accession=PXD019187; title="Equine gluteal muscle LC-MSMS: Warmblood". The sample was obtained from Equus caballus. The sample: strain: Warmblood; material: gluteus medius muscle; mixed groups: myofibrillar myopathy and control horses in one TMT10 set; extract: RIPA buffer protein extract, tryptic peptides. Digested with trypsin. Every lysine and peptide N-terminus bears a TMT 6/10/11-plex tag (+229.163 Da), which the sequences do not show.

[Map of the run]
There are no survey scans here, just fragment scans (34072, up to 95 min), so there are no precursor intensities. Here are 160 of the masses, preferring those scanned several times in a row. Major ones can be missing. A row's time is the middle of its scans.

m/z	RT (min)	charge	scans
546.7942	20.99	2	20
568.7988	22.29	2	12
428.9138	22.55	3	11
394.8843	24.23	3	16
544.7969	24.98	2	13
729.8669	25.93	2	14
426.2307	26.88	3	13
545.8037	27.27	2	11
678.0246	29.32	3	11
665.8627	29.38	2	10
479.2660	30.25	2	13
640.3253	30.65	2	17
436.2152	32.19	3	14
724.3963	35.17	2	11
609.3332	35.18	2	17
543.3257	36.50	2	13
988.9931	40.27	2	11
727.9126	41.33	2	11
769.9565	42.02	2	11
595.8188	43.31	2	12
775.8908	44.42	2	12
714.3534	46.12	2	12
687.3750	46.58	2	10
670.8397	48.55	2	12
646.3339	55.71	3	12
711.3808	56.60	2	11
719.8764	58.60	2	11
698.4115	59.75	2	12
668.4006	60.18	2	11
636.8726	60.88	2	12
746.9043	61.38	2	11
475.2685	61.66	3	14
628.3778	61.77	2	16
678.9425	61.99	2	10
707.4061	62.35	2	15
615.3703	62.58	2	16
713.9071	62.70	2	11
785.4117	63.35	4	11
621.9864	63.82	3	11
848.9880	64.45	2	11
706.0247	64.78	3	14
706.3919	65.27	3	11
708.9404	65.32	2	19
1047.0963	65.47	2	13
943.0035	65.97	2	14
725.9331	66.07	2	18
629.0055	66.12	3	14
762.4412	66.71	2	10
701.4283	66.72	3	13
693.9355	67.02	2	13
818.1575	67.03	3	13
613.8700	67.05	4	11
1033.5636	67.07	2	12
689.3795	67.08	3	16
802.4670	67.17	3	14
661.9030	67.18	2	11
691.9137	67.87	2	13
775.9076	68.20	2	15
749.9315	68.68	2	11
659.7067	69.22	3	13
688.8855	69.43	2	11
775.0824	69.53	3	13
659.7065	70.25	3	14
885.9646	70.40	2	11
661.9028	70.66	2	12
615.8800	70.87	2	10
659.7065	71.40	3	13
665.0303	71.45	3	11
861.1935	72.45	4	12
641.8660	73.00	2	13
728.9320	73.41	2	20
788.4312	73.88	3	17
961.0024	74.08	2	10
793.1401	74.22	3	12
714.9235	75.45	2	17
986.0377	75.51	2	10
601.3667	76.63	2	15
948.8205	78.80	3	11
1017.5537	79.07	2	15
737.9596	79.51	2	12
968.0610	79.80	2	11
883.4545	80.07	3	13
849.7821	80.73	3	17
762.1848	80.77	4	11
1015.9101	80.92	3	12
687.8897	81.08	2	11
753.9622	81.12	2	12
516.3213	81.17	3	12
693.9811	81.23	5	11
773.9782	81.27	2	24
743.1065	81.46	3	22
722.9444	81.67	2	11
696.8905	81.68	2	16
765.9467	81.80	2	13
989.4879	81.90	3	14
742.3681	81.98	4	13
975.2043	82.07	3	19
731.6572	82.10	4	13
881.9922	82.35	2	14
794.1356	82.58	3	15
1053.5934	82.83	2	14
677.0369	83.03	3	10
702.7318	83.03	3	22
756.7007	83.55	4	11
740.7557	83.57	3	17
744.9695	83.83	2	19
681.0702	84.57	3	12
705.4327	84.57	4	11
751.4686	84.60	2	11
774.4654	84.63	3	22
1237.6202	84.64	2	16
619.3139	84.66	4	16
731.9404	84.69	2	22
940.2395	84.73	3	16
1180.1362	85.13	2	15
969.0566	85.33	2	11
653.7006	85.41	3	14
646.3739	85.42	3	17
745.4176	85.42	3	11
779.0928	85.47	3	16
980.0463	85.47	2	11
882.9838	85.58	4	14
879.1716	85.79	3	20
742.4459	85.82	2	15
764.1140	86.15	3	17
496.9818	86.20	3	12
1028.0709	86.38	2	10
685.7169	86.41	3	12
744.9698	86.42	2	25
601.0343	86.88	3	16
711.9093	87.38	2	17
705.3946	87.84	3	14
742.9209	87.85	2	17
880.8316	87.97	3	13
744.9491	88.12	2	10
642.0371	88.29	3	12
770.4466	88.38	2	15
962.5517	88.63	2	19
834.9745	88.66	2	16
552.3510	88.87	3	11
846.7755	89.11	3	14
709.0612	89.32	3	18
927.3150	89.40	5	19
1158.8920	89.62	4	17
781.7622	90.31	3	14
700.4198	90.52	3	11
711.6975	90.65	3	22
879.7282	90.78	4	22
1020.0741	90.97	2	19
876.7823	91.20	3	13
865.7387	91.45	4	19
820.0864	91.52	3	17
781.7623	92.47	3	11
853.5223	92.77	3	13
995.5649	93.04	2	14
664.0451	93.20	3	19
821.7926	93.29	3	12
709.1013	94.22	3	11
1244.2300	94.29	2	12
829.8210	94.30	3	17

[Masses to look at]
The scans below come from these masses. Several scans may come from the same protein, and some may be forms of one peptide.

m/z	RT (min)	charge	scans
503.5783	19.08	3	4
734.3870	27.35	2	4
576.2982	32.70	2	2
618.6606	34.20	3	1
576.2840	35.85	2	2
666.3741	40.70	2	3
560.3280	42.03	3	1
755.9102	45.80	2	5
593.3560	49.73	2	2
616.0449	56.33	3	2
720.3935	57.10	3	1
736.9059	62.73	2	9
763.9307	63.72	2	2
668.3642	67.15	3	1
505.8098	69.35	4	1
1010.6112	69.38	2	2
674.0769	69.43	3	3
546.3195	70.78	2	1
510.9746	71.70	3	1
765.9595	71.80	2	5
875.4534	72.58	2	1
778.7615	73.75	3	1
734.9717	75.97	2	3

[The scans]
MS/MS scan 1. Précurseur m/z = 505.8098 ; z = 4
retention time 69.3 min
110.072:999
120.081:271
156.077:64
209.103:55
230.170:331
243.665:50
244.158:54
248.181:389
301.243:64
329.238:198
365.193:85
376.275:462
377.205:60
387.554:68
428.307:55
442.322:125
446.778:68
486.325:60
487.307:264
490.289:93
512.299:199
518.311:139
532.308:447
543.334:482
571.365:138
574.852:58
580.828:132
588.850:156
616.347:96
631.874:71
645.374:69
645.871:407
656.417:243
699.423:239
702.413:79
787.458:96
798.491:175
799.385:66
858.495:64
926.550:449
Best match: VIEQVQHINLLQK - almost certain
Peaks accounted for: 376.275 y1, 329.238 b1, 442.322 b2, 571.365 b3, 699.423 b4, 798.491 b5, 926.550 b6, 532.308 b7^2+, 588.850 b8^2+, 645.871 b9^2+, 702.413 b10^2+, 486.325 y2-H2O, 487.307 y2-NH3, 244.158 y2-NH3^2+, 301.243 a1, 365.193 VQH internal, 110.072 imm. H, 230.170 cleaved tag

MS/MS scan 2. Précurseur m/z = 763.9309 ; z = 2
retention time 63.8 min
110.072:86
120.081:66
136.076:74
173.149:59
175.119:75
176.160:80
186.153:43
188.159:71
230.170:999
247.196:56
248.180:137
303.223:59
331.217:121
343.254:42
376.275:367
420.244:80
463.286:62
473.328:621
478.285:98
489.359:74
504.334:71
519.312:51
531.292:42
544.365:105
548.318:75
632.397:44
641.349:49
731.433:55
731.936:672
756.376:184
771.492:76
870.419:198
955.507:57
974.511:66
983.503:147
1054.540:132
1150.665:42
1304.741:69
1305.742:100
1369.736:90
Best match: TFYDNLAPK - almost certain
Peaks accounted for: 376.275 y1, 473.328 y2, 544.365 y3, 771.492 y5, 331.217 b1, 478.285 b2, 641.349 b3, 756.376 b4, 870.419 b5, 983.503 b6, 1054.540 b7, 303.223 a1, 955.507 a6, 120.081 imm. F, 136.076 imm. Y, 230.170 cleaved tag

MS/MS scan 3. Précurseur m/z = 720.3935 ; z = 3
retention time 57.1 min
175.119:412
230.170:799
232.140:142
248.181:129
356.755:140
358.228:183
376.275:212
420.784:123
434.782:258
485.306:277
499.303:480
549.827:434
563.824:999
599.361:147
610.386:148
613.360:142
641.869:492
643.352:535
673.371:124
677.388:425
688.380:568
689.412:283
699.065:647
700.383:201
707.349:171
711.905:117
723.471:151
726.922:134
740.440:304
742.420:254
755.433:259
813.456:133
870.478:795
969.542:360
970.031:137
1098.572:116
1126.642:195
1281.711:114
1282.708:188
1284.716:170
Best match: RQLLQEEVGAVGVQTM(ox)R - almost certain
Peaks accounted for: 175.119 y1, 707.349 y6, 434.782 b5^2+, 499.303 b6^2+, 1126.642 b7, 563.824 b7^2+, 613.360 b8^2+, 641.869 b9^2+, 677.388 b10^2+, 726.922 b11^2+, 755.433 b12^2+, 643.352 y6-CH4SO, 742.420 y7-CH4SO, 813.456 y8-CH4SO, 870.478 y9-CH4SO, 969.542 y10-CH4SO, 610.386 b3-NH3, 723.471 b4-NH3, 699.065 precursor-CH4SO^3+, 230.170 cleaved tag

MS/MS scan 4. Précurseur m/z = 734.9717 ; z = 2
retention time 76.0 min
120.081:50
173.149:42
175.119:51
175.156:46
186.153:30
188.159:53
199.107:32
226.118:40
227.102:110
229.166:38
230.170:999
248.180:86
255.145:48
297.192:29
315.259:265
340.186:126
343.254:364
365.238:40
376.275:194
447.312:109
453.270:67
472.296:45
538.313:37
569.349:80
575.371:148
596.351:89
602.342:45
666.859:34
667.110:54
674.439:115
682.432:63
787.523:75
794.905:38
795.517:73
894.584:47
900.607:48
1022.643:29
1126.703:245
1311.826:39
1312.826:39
Best match: LPEILVQAK - almost certain
Peaks accounted for: 376.275 y1, 447.312 y2, 575.371 y3, 674.439 y4, 787.523 y5, 900.607 y6, 1126.703 y8, 343.254 b1, 569.349 b3, 682.432 b4, 795.517 b5, 894.584 b6, 1022.643 b7, 315.259 a1, 199.107 PE-CO internal, 227.102 PE internal, 340.186 PEI internal, 453.270 PEIL internal, 230.170 cleaved tag

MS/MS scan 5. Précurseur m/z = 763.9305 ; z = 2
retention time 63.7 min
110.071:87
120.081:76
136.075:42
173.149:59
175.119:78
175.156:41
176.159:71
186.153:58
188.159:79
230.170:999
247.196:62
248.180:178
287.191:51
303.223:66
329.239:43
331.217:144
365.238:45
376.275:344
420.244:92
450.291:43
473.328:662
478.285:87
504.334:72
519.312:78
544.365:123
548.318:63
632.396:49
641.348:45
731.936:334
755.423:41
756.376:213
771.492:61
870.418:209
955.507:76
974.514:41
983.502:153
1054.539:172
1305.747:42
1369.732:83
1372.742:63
Same precursor as scan 2 and at about the same time. Shared peaks include that scan's b4, b5, b6, b7, y1, y2, y3 and y5.
Best match: TFYDNLAPK - almost certain
Peaks accounted for: 376.275 y1, 473.328 y2, 544.365 y3, 771.492 y5, 331.217 b1, 478.285 b2, 641.348 b3, 756.376 b4, 870.418 b5, 983.502 b6, 1054.539 b7, 303.223 a1, 450.291 a2, 955.507 a6, 755.423 precursor-NH3^2+, 120.081 imm. F, 136.075 imm. Y, 230.170 cleaved tag

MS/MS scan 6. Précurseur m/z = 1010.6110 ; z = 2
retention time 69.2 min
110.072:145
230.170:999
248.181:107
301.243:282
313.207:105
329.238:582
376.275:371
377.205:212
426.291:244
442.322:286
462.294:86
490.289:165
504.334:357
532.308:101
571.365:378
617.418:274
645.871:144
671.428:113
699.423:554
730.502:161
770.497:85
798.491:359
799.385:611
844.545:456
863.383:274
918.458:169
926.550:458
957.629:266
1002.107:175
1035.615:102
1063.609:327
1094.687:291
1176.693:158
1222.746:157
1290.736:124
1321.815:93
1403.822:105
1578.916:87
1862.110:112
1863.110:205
The same neutral mass as scan 1, in a different charge state and at about the same time. The peaks in common include scan 1's b2, b3, b4, b5, b6, b7^2+, b9^2+ and y1.
Best match: VIEQVQHINLLQK - almost certain
Peaks accounted for: 376.275 y1, 504.334 y2, 617.418 y3, 730.502 y4, 844.545 y5, 957.629 y6, 1094.687 y7, 1222.746 y8, 1321.815 y9, 1578.916 y11, 329.238 b1, 442.322 b2, 571.365 b3, 699.423 b4, 798.491 b5, 926.550 b6, 1063.609 b7, 532.308 b7^2+, 1176.693 b8, 1290.736 b9, 645.871 b9^2+, 1403.822 b10, 301.243 a1, 671.428 a4, 770.497 a5, 1035.615 a7, 1002.107 precursor-NH3^2+, 110.072 imm. H, 230.170 cleaved tag

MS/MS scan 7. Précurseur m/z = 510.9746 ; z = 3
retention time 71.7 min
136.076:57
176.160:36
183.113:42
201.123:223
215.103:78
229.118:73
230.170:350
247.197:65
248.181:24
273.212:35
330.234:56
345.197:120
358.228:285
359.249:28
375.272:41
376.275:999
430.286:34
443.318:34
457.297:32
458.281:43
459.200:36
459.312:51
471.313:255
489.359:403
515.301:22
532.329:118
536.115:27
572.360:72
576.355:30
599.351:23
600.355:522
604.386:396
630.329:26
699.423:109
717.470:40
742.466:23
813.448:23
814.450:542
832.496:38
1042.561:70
Best match: QLEVDIDIK - almost certain
Peaks accounted for: 376.275 y1, 489.359 y2, 604.386 y3, 717.470 y4, 832.496 y5, 358.228 b1, 471.313 b2, 600.355 b3, 699.423 b4, 814.450 b5, 1042.561 b7, 359.249 y1-NH3, 330.234 a1, 443.318 a2, 572.360 a3, 201.123 EV-CO internal, 215.103 VD internal, 229.118 EV internal, 230.170 cleaved tag

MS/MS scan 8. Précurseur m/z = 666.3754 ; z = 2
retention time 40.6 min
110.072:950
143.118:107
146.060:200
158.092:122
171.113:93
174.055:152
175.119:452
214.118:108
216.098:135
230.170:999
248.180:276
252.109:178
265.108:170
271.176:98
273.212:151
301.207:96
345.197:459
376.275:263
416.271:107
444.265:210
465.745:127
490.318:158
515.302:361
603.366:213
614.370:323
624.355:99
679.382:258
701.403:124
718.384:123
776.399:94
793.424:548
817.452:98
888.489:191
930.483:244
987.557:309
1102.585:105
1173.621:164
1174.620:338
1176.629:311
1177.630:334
Best match: DVAVSQSQLR - almost certain
Peaks accounted for: 175.119 y1, 718.384 y6, 817.452 y7, 888.489 y8, 987.557 y9, 345.197 b1, 444.265 b2, 515.302 b3, 614.370 b4, 701.403 b5, 158.092 y1-NH3, 271.176 y2-NH3, 416.271 a2, 230.170 cleaved tag

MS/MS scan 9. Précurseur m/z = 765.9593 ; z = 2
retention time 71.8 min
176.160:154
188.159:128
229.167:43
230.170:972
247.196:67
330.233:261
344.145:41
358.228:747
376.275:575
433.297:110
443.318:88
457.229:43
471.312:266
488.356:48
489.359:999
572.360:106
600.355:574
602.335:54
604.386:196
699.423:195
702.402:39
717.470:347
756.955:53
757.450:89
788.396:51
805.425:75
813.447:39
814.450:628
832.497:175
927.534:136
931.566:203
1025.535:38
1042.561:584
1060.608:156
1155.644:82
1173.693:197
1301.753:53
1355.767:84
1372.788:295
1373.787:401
The same neutral mass as scan 7, in a different charge state and at about the same time. The peaks in common include scan 7's b4, b5, b7, y1, y2, y3, y4 and y5.
Best match: QLEVDIDIK - almost certain
Peaks accounted for: 376.275 y1, 489.359 y2, 604.386 y3, 717.470 y4, 832.497 y5, 931.566 y6, 1060.608 y7, 1173.693 y8, 358.228 b1, 471.312 b2, 600.355 b3, 699.423 b4, 814.450 b5, 927.534 b6, 1042.561 b7, 1155.644 b8, 1025.535 b7-NH3, 330.233 a1, 443.318 a2, 572.360 a3, 756.955 precursor-H2O^2+, 757.450 precursor-NH3^2+, 344.145 EVD internal, 457.229 LEVD internal, 230.170 cleaved tag

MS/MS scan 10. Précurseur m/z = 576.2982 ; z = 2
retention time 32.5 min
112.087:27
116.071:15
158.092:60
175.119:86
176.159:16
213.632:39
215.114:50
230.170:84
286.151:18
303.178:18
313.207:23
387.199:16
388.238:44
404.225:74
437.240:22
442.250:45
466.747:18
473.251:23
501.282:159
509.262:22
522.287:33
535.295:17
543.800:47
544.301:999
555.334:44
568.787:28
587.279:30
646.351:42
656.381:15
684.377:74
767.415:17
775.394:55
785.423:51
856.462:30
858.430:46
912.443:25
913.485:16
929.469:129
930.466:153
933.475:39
Best match: M(ox)ELETAGR - almost certain
Peaks accounted for: 175.119 y1, 303.178 y3, 404.225 y4, 646.351 y6, 775.394 y7, 158.092 y1-NH3, 215.114 y2-NH3, 286.151 y3-NH3, 387.199 y4-NH3, 442.250 b2-CH4SO, 555.334 b3-CH4SO, 684.377 b4-CH4SO, 785.423 b5-CH4SO, 856.462 b6-CH4SO, 913.485 b7-CH4SO, 544.301 precursor-CH4SO^2+, 112.087 imm. R-NH3, 230.170 cleaved tag

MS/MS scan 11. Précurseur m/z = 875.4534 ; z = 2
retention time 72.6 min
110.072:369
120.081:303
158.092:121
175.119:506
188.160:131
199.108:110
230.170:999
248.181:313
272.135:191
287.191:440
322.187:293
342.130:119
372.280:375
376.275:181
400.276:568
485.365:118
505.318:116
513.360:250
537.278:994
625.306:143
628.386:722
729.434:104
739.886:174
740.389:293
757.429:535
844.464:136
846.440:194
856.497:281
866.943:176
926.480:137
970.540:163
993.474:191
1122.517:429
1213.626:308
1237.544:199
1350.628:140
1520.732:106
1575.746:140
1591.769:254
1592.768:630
Best match: GLIDEVNQDFTNR - almost certain
Peaks accounted for: 175.119 y1, 537.278 y4, 993.474 y8, 1122.517 y9, 1237.544 y10, 1350.628 y11, 287.191 b1, 400.276 b2, 513.360 b3, 628.386 b4, 757.429 b5, 856.497 b6, 970.540 b7, 1213.626 b9, 158.092 y1-NH3, 272.135 y2-NH3, 372.280 a2, 485.365 a3, 729.434 a5, 866.943 precursor-NH3^2+, 120.081 imm. F, 230.170 cleaved tag

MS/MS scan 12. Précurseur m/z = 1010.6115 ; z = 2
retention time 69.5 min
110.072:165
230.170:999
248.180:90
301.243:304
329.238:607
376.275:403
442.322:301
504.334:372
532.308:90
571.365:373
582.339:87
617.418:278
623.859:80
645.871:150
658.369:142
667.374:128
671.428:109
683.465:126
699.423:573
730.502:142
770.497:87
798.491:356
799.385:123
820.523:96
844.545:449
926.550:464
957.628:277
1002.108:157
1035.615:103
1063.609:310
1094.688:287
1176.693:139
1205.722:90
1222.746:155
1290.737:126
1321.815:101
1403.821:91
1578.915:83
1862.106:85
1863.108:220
Same precursor as scan 6 and at about the same time. Shared peaks include that scan's y3, y4, y5, y6, y7, y8, y9 and y11.
Best match: VIEQVQHINLLQK - almost certain
Peaks accounted for: 376.275 y1, 504.334 y2, 617.418 y3, 730.502 y4, 844.545 y5, 957.628 y6, 1094.688 y7, 1222.746 y8, 1321.815 y9, 1578.915 y11, 329.238 b1, 442.322 b2, 571.365 b3, 699.423 b4, 798.491 b5, 926.550 b6, 1063.609 b7, 532.308 b7^2+, 1176.693 b8, 1290.737 b9, 645.871 b9^2+, 1403.821 b10, 1205.722 y8-NH3, 301.243 a1, 671.428 a4, 770.497 a5, 1035.615 a7, 1002.108 precursor-NH3^2+, 110.072 imm. H, 230.170 cleaved tag

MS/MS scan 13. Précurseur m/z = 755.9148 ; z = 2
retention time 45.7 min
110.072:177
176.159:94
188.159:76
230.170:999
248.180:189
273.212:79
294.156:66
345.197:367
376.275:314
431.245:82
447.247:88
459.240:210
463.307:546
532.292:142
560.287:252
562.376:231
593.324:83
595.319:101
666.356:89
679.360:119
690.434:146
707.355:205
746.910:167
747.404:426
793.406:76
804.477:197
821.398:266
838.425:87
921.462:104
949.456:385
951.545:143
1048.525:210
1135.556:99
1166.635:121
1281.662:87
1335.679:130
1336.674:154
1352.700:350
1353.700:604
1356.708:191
Best match: DNTFNQVSK - almost certain
Peaks accounted for: 376.275 y1, 463.307 y2, 562.376 y3, 690.434 y4, 804.477 y5, 951.545 y6, 1166.635 y8, 345.197 b1, 459.240 b2, 560.287 b3, 707.355 b4, 821.398 b5, 949.456 b6, 1048.525 b7, 1135.556 b8, 431.245 a2, 532.292 a3, 679.360 a4, 793.406 a5, 921.462 a6, 746.910 precursor-H2O^2+, 747.404 precursor-NH3^2+, 230.170 cleaved tag

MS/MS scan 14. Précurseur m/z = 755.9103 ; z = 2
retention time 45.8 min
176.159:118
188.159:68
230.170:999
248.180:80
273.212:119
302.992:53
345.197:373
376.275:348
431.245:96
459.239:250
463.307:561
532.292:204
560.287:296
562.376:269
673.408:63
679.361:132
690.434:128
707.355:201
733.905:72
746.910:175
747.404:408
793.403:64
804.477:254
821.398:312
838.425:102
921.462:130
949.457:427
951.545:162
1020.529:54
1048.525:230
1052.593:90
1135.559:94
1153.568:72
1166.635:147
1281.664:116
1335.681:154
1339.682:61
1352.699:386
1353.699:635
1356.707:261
The same precursor as scan 13 and at about the same time. Shared peaks include that scan's b8, y1, y2, y3, y4, y5, y6 and y8.
Best match: DNTFNQVSK - almost certain
Peaks accounted for: 376.275 y1, 463.307 y2, 562.376 y3, 690.434 y4, 804.477 y5, 951.545 y6, 1052.593 y7, 1166.635 y8, 345.197 b1, 459.239 b2, 560.287 b3, 707.355 b4, 821.398 b5, 949.457 b6, 1048.525 b7, 1135.559 b8, 673.408 y4-NH3, 431.245 a2, 532.292 a3, 679.361 a4, 793.403 a5, 921.462 a6, 1020.529 a7, 746.910 precursor-H2O^2+, 747.404 precursor-NH3^2+, 230.170 cleaved tag

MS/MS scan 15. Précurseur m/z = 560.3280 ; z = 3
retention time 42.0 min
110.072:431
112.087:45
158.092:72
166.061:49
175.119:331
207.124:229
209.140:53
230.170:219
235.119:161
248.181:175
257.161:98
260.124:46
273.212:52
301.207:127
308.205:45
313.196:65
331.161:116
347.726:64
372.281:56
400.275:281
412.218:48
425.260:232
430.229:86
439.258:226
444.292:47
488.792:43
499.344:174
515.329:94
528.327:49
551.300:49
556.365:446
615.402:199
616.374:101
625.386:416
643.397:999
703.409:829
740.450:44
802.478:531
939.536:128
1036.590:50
Best match: AVVGSPHVSTAAVVR - almost certain
Peaks accounted for: 175.119 y1, 444.292 y4, 515.329 y5, 616.374 y6, 703.409 y7, 802.478 y8, 939.536 y9, 1036.590 y10, 301.207 b1, 400.275 b2, 499.344 b3, 556.365 b4, 643.397 b5, 740.450 b6, 439.258 b7^2+, 488.792 b8^2+, 158.092 y1-NH3, 257.161 y2-NH3, 625.386 b5-H2O, 273.212 a1, 372.281 a2, 615.402 a5, 207.124 PH-CO internal, 235.119 PH internal, 260.124 STA internal, 331.161 STAA internal, 110.072 imm. H, 112.087 imm. R-NH3, 230.170 cleaved tag

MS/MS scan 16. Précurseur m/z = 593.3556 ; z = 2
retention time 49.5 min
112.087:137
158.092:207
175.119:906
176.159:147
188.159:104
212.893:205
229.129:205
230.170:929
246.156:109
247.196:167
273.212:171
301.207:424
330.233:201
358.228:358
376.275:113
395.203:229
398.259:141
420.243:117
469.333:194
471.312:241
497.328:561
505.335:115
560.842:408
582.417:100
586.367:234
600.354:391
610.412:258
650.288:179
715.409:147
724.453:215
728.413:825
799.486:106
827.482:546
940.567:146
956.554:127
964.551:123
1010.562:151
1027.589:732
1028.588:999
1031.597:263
Best match: QLEQVIAR - almost certain
Peaks accounted for: 175.119 y1, 246.156 y2, 586.367 y5, 715.409 y6, 358.228 b1, 471.312 b2, 600.354 b3, 728.413 b4, 827.482 b5, 940.567 b6, 158.092 y1-NH3, 229.129 y2-NH3, 330.233 a1, 799.486 a5, 112.087 imm. R-NH3, 230.170 cleaved tag
Another precursor seems to contribute: APVLNPNQGM(ox)DYGR (3+), giving 395.203 y3, 398.259 b2, 497.328 b3, 610.412 b4, 724.453 b5

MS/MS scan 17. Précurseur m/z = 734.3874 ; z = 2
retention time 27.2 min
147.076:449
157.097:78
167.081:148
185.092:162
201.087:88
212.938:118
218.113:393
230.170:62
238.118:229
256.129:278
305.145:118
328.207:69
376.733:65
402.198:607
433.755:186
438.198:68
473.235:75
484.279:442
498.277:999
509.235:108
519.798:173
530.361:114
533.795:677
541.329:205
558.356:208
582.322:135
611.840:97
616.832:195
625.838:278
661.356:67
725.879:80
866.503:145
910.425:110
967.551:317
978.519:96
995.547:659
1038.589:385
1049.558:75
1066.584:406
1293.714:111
Best match: RTAPPNEAPSAQ - almost certain
Peaks accounted for: 147.076 y1, 218.113 y2, 305.145 y3, 402.198 y4, 473.235 y5, 910.425 y9, 558.356 b3, 866.503 b6, 433.755 b6^2+, 995.547 b7, 498.277 b7^2+, 1066.584 b8, 533.795 b8^2+, 582.322 b9^2+, 625.838 b10^2+, 661.356 b11^2+, 201.087 y2-NH3, 541.329 b3-NH3, 978.519 b7-NH3, 1049.558 b8-NH3, 616.832 b10-H2O^2+, 530.361 a3, 967.551 a7, 1038.589 a8, 725.879 precursor-NH3^2+, 157.097 PS-CO internal, 167.081 PS-H2O internal, 185.092 PS internal, 238.118 APS-H2O internal, 256.129 APS internal, 438.198 PPNE internal, 509.235 PPNEA internal, 230.170 cleaved tag

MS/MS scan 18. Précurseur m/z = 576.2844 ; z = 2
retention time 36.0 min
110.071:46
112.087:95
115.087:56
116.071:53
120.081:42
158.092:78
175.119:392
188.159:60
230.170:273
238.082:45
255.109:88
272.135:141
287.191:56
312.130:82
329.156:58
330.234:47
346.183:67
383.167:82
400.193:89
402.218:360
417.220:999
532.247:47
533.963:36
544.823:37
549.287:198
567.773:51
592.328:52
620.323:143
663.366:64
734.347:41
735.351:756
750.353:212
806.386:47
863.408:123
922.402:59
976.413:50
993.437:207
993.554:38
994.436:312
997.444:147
Best match: GDFADAGNR - almost certain
Peaks accounted for: 175.119 y1, 346.183 y3, 417.220 y4, 532.247 y5, 750.353 y7, 287.191 b1, 402.218 b2, 549.287 b3, 620.323 b4, 735.351 b5, 806.386 b6, 863.408 b7, 158.092 y1-NH3, 272.135 y2-NH3, 329.156 y3-NH3, 400.193 y4-NH3, 592.328 a4, 567.773 precursor-NH3^2+, 112.087 imm. R-NH3, 120.081 imm. F, 230.170 cleaved tag

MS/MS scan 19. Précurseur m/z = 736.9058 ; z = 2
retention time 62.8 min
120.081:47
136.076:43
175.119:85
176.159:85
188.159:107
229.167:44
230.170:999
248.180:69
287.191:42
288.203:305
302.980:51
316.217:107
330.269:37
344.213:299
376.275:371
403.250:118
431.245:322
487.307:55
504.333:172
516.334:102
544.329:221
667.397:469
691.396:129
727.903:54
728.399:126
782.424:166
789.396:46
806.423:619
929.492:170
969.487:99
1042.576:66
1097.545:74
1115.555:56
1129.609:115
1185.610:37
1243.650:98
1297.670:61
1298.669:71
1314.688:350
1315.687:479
Best match: NSLFDYQK - almost certain
Peaks accounted for: 376.275 y1, 504.333 y2, 667.397 y3, 782.424 y4, 929.492 y5, 1042.576 y6, 1129.609 y7, 344.213 b1, 431.245 b2, 544.329 b3, 691.396 b4, 806.423 b5, 969.487 b6, 1097.545 b7, 487.307 y2-NH3, 789.396 b5-NH3, 316.217 a1, 403.250 a2, 516.334 a3, 727.903 precursor-H2O^2+, 728.399 precursor-NH3^2+, 120.081 imm. F, 136.076 imm. Y, 230.170 cleaved tag

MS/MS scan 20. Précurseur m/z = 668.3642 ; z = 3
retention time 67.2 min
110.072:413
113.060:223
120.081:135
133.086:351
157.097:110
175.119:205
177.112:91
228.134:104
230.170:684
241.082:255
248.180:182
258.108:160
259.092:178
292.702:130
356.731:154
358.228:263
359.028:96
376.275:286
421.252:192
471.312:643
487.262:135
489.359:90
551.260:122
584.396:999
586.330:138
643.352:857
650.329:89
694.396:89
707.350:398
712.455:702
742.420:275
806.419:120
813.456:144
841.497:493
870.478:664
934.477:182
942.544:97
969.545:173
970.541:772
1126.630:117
Relative to scan 3, the neutral mass is about 156.09 Da lighter. Shared peaks include that scan's y1 and y6. Shifted by that mass: scan 3's b7 to 970.541 (b6 here).
Best match: QLLQEEVGAVGVQTM(ox)R - almost certain
Peaks accounted for: 175.119 y1, 551.260 y4, 650.329 y5, 707.350 y6, 806.419 y7, 934.477 y9, 358.228 b1, 471.312 b2, 584.396 b3, 712.455 b4, 841.497 b5, 970.541 b6, 1126.630 b8, 487.262 y4-CH4SO, 586.330 y5-CH4SO, 643.352 y6-CH4SO, 742.420 y7-CH4SO, 813.456 y8-CH4SO, 870.478 y9-CH4SO, 969.545 y10-CH4SO, 942.544 a6, 157.097 VG internal, 228.134 VQ internal, 241.082 EE-H2O internal, 258.108 QE internal, 259.092 EE internal, 230.170 cleaved tag

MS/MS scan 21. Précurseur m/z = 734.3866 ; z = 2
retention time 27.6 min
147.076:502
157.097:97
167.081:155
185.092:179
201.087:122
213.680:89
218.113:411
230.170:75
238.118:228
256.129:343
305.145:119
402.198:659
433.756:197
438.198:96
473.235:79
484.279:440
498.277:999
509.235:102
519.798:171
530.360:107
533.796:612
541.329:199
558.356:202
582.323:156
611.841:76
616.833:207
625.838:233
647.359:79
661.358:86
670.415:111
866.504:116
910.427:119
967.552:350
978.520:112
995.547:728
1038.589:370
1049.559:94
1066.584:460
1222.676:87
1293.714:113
Same precursor as scan 17 and at about the same time. The peaks in common include scan 17's b10^2+, b11^2+, y1, y2, y3, y4, y5 and y9.
Best match: RTAPPNEAPSAQ - almost certain
Peaks accounted for: 147.076 y1, 218.113 y2, 305.145 y3, 402.198 y4, 473.235 y5, 910.427 y9, 558.356 b3, 866.504 b6, 433.756 b6^2+, 995.547 b7, 498.277 b7^2+, 1066.584 b8, 533.796 b8^2+, 582.323 b9^2+, 625.838 b10^2+, 661.358 b11^2+, 201.087 y2-NH3, 541.329 b3-NH3, 978.520 b7-NH3, 1049.559 b8-NH3, 616.833 b10-H2O^2+, 530.360 a3, 967.552 a7, 1038.589 a8, 157.097 PS-CO internal, 167.081 PS-H2O internal, 185.092 PS internal, 238.118 APS-H2O internal, 256.129 APS internal, 438.198 PPNE internal, 509.235 PPNEA internal, 230.170 cleaved tag

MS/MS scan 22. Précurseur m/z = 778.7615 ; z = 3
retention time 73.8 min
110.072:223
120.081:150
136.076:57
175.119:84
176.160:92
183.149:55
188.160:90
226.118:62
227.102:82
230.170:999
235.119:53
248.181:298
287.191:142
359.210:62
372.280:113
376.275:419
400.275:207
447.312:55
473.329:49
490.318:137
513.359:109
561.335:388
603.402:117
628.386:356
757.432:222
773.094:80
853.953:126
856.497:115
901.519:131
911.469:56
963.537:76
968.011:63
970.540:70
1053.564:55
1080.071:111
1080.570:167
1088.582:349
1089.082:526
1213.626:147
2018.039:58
Compared with scan 11, the neutral mass is about 584.37 Da heavier. Shared peaks include that scan's b1, b2, b3, b4, b5, b6, b7 and b9.
Best match: GLIDEVNQDFTNRINK - almost certain
Peaks accounted for: 376.275 y1, 490.318 y2, 603.402 y3, 561.335 y7^2+, 853.953 y12^2+, 911.469 y13^2+, 968.011 y14^2+, 287.191 b1, 400.275 b2, 513.359 b3, 628.386 b4, 757.432 b5, 856.497 b6, 970.540 b7, 1213.626 b9, 372.280 a2, 773.094 precursor-NH3^3+, 120.081 imm. F, 230.170 cleaved tag

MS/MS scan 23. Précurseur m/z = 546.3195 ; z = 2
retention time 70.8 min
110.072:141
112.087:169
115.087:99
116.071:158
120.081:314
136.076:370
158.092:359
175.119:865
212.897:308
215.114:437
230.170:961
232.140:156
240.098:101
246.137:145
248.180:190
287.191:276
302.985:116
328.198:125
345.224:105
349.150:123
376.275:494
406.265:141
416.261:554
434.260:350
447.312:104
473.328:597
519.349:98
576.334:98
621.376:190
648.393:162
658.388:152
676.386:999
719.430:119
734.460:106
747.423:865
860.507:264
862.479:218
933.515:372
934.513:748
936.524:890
Best match: GFLEALGR - almost certain
Peaks accounted for: 175.119 y1, 232.140 y2, 345.224 y3, 416.261 y4, 658.388 y6, 287.191 b1, 434.260 b2, 676.386 b4, 747.423 b5, 860.507 b6, 158.092 y1-NH3, 215.114 y2-NH3, 328.198 y3-NH3, 406.265 a2, 519.349 a3, 648.393 a4, 719.430 a5, 112.087 imm. R-NH3, 120.081 imm. F, 230.170 cleaved tag

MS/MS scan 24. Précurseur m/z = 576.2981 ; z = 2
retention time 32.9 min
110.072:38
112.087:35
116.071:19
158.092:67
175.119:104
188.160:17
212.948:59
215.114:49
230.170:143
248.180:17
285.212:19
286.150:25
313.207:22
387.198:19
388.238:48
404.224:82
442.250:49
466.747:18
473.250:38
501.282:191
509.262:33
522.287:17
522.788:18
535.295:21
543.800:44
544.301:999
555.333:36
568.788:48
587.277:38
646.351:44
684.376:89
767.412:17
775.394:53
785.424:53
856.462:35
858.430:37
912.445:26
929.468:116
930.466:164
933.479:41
The same precursor as scan 10 and at about the same time. Shared peaks include scan 10's y1, y4, y6 and y7.
Best match: M(ox)ELETAGR - highly likely
Peaks accounted for: 175.119 y1, 404.224 y4, 646.351 y6, 775.394 y7, 158.092 y1-NH3, 215.114 y2-NH3, 286.150 y3-NH3, 387.198 y4-NH3, 442.250 b2-CH4SO, 555.333 b3-CH4SO, 684.376 b4-CH4SO, 785.424 b5-CH4SO, 856.462 b6-CH4SO, 544.301 precursor-CH4SO^2+, 112.087 imm. R-NH3, 230.170 cleaved tag

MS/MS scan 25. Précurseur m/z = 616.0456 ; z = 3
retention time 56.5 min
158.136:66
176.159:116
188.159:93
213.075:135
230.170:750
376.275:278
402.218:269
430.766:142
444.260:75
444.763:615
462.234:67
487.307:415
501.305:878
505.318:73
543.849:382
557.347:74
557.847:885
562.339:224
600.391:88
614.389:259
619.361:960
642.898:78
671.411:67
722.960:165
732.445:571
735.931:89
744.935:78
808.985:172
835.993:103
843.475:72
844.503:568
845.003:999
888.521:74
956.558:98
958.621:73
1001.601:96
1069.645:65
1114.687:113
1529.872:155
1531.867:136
Best match: GDKELLIGGEK - almost certain
Peaks accounted for: 376.275 y1, 505.318 y2, 562.339 y3, 619.361 y4, 732.445 y5, 958.621 y7, 722.960 y9^2+, 402.218 b2, 888.521 b4, 444.763 b4^2+, 1001.601 b5, 501.305 b5^2+, 1114.687 b6, 557.847 b6^2+, 614.389 b7^2+, 642.898 b8^2+, 671.411 b9^2+, 735.931 b10^2+, 487.307 y2-H2O, 1069.645 y8-H2O, 600.391 KEL internal, 230.170 cleaved tag

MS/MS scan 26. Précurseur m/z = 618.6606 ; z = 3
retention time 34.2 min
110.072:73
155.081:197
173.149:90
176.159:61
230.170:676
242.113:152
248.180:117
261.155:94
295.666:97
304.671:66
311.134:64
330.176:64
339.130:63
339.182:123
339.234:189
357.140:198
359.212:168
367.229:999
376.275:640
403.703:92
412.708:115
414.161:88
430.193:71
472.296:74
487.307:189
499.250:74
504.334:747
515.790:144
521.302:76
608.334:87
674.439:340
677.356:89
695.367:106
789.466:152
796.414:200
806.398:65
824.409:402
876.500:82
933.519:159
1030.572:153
Best match: HPGSSEPGSDGLQK - almost certain
Peaks accounted for: 376.275 y1, 504.334 y2, 674.439 y4, 789.466 y5, 876.500 y6, 933.519 y7, 1030.572 y8, 515.790 y8^2+, 367.229 b1, 521.302 b3, 261.155 b3^2+, 608.334 b4, 304.671 b4^2+, 695.367 b5, 824.409 b6, 412.708 b6^2+, 487.307 y2-NH3, 295.666 b4-H2O^2+, 677.356 b5-H2O, 339.182 b5-H2O^2+, 806.398 b6-H2O, 403.703 b6-H2O^2+, 339.234 a1, 796.414 a6, 155.081 PG internal, 242.113 PGS internal, 357.140 PGSD internal, 414.161 PGSDG internal, 110.072 imm. H, 230.170 cleaved tag

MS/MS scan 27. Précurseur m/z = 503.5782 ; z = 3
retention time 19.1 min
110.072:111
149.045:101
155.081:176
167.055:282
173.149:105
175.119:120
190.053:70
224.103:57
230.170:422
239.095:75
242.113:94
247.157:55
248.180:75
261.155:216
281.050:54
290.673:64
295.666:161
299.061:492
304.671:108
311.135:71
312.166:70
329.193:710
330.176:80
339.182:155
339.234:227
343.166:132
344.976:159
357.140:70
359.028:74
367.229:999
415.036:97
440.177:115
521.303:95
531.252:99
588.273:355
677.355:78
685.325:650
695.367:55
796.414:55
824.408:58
Best match: HPGSSEPGSDGPR - almost certain
Peaks accounted for: 175.119 y1, 329.193 y3, 531.252 y5, 588.273 y6, 685.325 y7, 343.166 y7^2+, 367.229 b1, 521.303 b3, 261.155 b3^2+, 304.671 b4^2+, 695.367 b5, 824.408 b6, 312.166 y3-NH3, 295.666 b4-H2O^2+, 677.355 b5-H2O, 339.182 b5-H2O^2+, 339.234 a1, 796.414 a6, 155.081 PG internal, 224.103 PGS-H2O internal, 242.113 PGS internal, 357.140 PGSD internal, 110.072 imm. H, 230.170 cleaved tag

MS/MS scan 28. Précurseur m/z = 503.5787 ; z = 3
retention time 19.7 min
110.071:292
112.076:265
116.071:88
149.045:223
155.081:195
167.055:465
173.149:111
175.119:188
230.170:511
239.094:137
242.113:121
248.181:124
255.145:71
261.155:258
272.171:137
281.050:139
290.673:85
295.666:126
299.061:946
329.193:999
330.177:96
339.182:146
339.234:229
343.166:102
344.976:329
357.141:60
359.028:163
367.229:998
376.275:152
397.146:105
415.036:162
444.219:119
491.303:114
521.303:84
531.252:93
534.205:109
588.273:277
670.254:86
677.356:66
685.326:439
The same precursor as scan 27. Recurring here: that scan's b3, b3^2+, y1, y3, y5, y6, y7 and y7^2+.
Best match: HPGSSEPGSDGPR - almost certain
Peaks accounted for: 175.119 y1, 272.171 y2, 329.193 y3, 444.219 y4, 531.252 y5, 588.273 y6, 685.326 y7, 343.166 y7^2+, 367.229 b1, 521.303 b3, 261.155 b3^2+, 255.145 y2-NH3, 295.666 b4-H2O^2+, 677.356 b5-H2O, 339.182 b5-H2O^2+, 339.234 a1, 155.081 PG internal, 242.113 PGS internal, 357.141 PGSD internal, 110.071 imm. H, 230.170 cleaved tag

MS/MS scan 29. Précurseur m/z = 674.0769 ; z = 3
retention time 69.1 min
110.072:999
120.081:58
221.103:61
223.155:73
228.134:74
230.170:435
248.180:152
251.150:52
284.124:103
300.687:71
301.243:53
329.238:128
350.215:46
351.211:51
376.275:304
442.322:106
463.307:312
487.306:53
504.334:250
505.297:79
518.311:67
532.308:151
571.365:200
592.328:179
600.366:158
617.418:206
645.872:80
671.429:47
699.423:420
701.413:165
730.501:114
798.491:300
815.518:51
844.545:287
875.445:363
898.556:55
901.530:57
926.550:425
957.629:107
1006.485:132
The same neutral mass as scan 12, in a different charge state and at about the same time. The peaks in common include scan 12's b7^2+, b9^2+, y1, y2, y3, y4, y5 and y6.
Best match: VIEQVQHINLLQK - almost certain
Peaks accounted for: 376.275 y1, 504.334 y2, 617.418 y3, 730.501 y4, 844.545 y5, 957.629 y6, 329.238 b1, 442.322 b2, 571.365 b3, 699.423 b4, 798.491 b5, 926.550 b6, 532.308 b7^2+, 645.872 b9^2+, 487.306 y2-NH3, 301.243 a1, 671.429 a4, 898.556 a6, 223.155 HI-CO internal, 228.134 QV internal, 251.150 HI internal, 110.072 imm. H, 230.170 cleaved tag

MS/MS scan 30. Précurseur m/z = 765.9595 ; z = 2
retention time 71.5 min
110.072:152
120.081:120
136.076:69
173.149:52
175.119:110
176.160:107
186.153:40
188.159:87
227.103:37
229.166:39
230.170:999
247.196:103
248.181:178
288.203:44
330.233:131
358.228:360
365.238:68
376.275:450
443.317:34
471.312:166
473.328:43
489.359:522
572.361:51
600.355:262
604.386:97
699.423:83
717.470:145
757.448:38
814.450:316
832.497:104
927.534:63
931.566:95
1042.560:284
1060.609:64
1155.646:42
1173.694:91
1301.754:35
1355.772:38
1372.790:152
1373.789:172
Same precursor as scan 9 and at about the same time. The peaks in common include that scan's y1, y2, y3, y4, y5, y6, y7 and y8.
Best match: QLEVDIDIK - almost certain
Peaks accounted for: 376.275 y1, 489.359 y2, 604.386 y3, 717.470 y4, 832.497 y5, 931.566 y6, 1060.609 y7, 1173.694 y8, 358.228 b1, 471.312 b2, 600.355 b3, 699.423 b4, 814.450 b5, 927.534 b6, 1042.560 b7, 1155.646 b8, 330.233 a1, 443.317 a2, 572.361 a3, 757.448 precursor-NH3^2+, 230.170 cleaved tag

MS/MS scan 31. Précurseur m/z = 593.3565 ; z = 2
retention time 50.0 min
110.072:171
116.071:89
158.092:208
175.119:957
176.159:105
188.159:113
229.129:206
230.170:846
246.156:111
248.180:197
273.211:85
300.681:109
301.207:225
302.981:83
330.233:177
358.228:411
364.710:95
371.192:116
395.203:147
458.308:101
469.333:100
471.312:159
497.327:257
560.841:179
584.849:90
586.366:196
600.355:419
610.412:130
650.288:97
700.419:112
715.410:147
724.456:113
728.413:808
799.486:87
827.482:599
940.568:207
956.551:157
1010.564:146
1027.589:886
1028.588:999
The same precursor as scan 16. Recurring here: scan 16's b3, b4, b5, b6, y1, y2, y5 and y6.
Best match: QLEQVIAR - almost certain
Peaks accounted for: 175.119 y1, 246.156 y2, 458.308 y4, 586.366 y5, 715.410 y6, 358.228 b1, 471.312 b2, 600.355 b3, 728.413 b4, 827.482 b5, 940.568 b6, 158.092 y1-NH3, 229.129 y2-NH3, 330.233 a1, 700.419 a4, 799.486 a5, 584.849 precursor-NH3^2+, 371.192 LEQ internal, 230.170 cleaved tag
Another precursor seems to contribute: APVLNPNQGM(ox)DYGR (3+), giving 395.203 y3, 497.327 b3, 610.412 b4, 724.456 b5

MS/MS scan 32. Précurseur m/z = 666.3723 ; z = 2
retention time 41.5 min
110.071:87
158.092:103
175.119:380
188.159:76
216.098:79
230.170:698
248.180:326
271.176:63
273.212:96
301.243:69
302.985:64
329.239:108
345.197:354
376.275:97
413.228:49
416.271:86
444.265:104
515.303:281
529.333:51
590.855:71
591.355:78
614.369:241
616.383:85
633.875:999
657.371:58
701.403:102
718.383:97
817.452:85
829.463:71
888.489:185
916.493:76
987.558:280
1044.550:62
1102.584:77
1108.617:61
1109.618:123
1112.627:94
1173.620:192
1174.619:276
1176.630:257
Same precursor as scan 8. Recurring here: that scan's b3, b4, b5, y1, y6, y7, y8 and y9.
Best match: DVAVSQSQLR - almost certain
Peaks accounted for: 175.119 y1, 718.383 y6, 817.452 y7, 888.489 y8, 987.558 y9, 345.197 b1, 444.265 b2, 515.303 b3, 614.369 b4, 701.403 b5, 829.463 b6, 916.493 b7, 1044.550 b8, 158.092 y1-NH3, 271.176 y2-NH3, 416.271 a2, 657.371 precursor-H2O^2+, 230.170 cleaved tag

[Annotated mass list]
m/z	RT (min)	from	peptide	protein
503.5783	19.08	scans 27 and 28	HPGSSEPGSDGPR	FGA
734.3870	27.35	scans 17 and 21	RTAPPNEAPSAQ	NT5C1A
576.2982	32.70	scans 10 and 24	M(ox)ELETAGR	FGA
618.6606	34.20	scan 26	HPGSSEPGSDGLQK	FGA
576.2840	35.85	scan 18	GDFADAGNR	FGA
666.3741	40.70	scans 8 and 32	DVAVSQSQLR	NT5C1A
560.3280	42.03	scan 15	AVVGSPHVSTAAVVR	LDHD
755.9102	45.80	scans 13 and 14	DNTFNQVSK	FGA
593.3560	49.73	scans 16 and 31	QLEQVIAR	FGA
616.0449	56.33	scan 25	GDKELLIGGEK	FGA
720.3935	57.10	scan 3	RQLLQEEVGAVGVQTM(ox)R	LDHD
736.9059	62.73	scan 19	NSLFDYQK	FGA
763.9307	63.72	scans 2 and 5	TFYDNLAPK	NT5C1A
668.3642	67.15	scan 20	QLLQEEVGAVGVQTM(ox)R	LDHD
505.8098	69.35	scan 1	VIEQVQHINLLQK	FGA
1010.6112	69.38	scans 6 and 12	VIEQVQHINLLQK	FGA
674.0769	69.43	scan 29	VIEQVQHINLLQK	FGA
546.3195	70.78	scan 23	GFLEALGR	NT5C1A
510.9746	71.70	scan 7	QLEVDIDIK	FGA
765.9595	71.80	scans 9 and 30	QLEVDIDIK	FGA
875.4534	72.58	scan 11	GLIDEVNQDFTNR	FGA
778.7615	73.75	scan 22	GLIDEVNQDFTNRINK	FGA
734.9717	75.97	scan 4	LPEILVQAK	LDHD

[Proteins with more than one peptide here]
- Scans 1, 6, 7, 9, 10, 11, 12, 13, 14, 16, 18, 19, 22, 24, 25, 26, 27, 28, 29, 30 and 31: 12 peptides of Fibrinogen alpha chain (FGA, A0A3Q2HTG2). These scans cover residues 69-84, 87-94, 112-129, 142-154, 165-173, 200-207, 256-263, 412-424, 451-464 and 544-554 of its 733 residues.
- Scans 2, 5, 8, 17, 21, 23 and 32: 4 peptides of 5'-nucleotidase, cytosolic IA (NT5C1A, A0A9L0RWW7). These scans cover residues 29-37, 183-192, 237-244 and 342-353 of its 353 residues.
- Scans 3, 4, 15 and 20: 4 peptides of Probable D-lactate dehydrogenase, mitochondrial (LDHD, F6QED3). These scans cover residues 37-51, 375-383 and 450-466 of its 484 residues.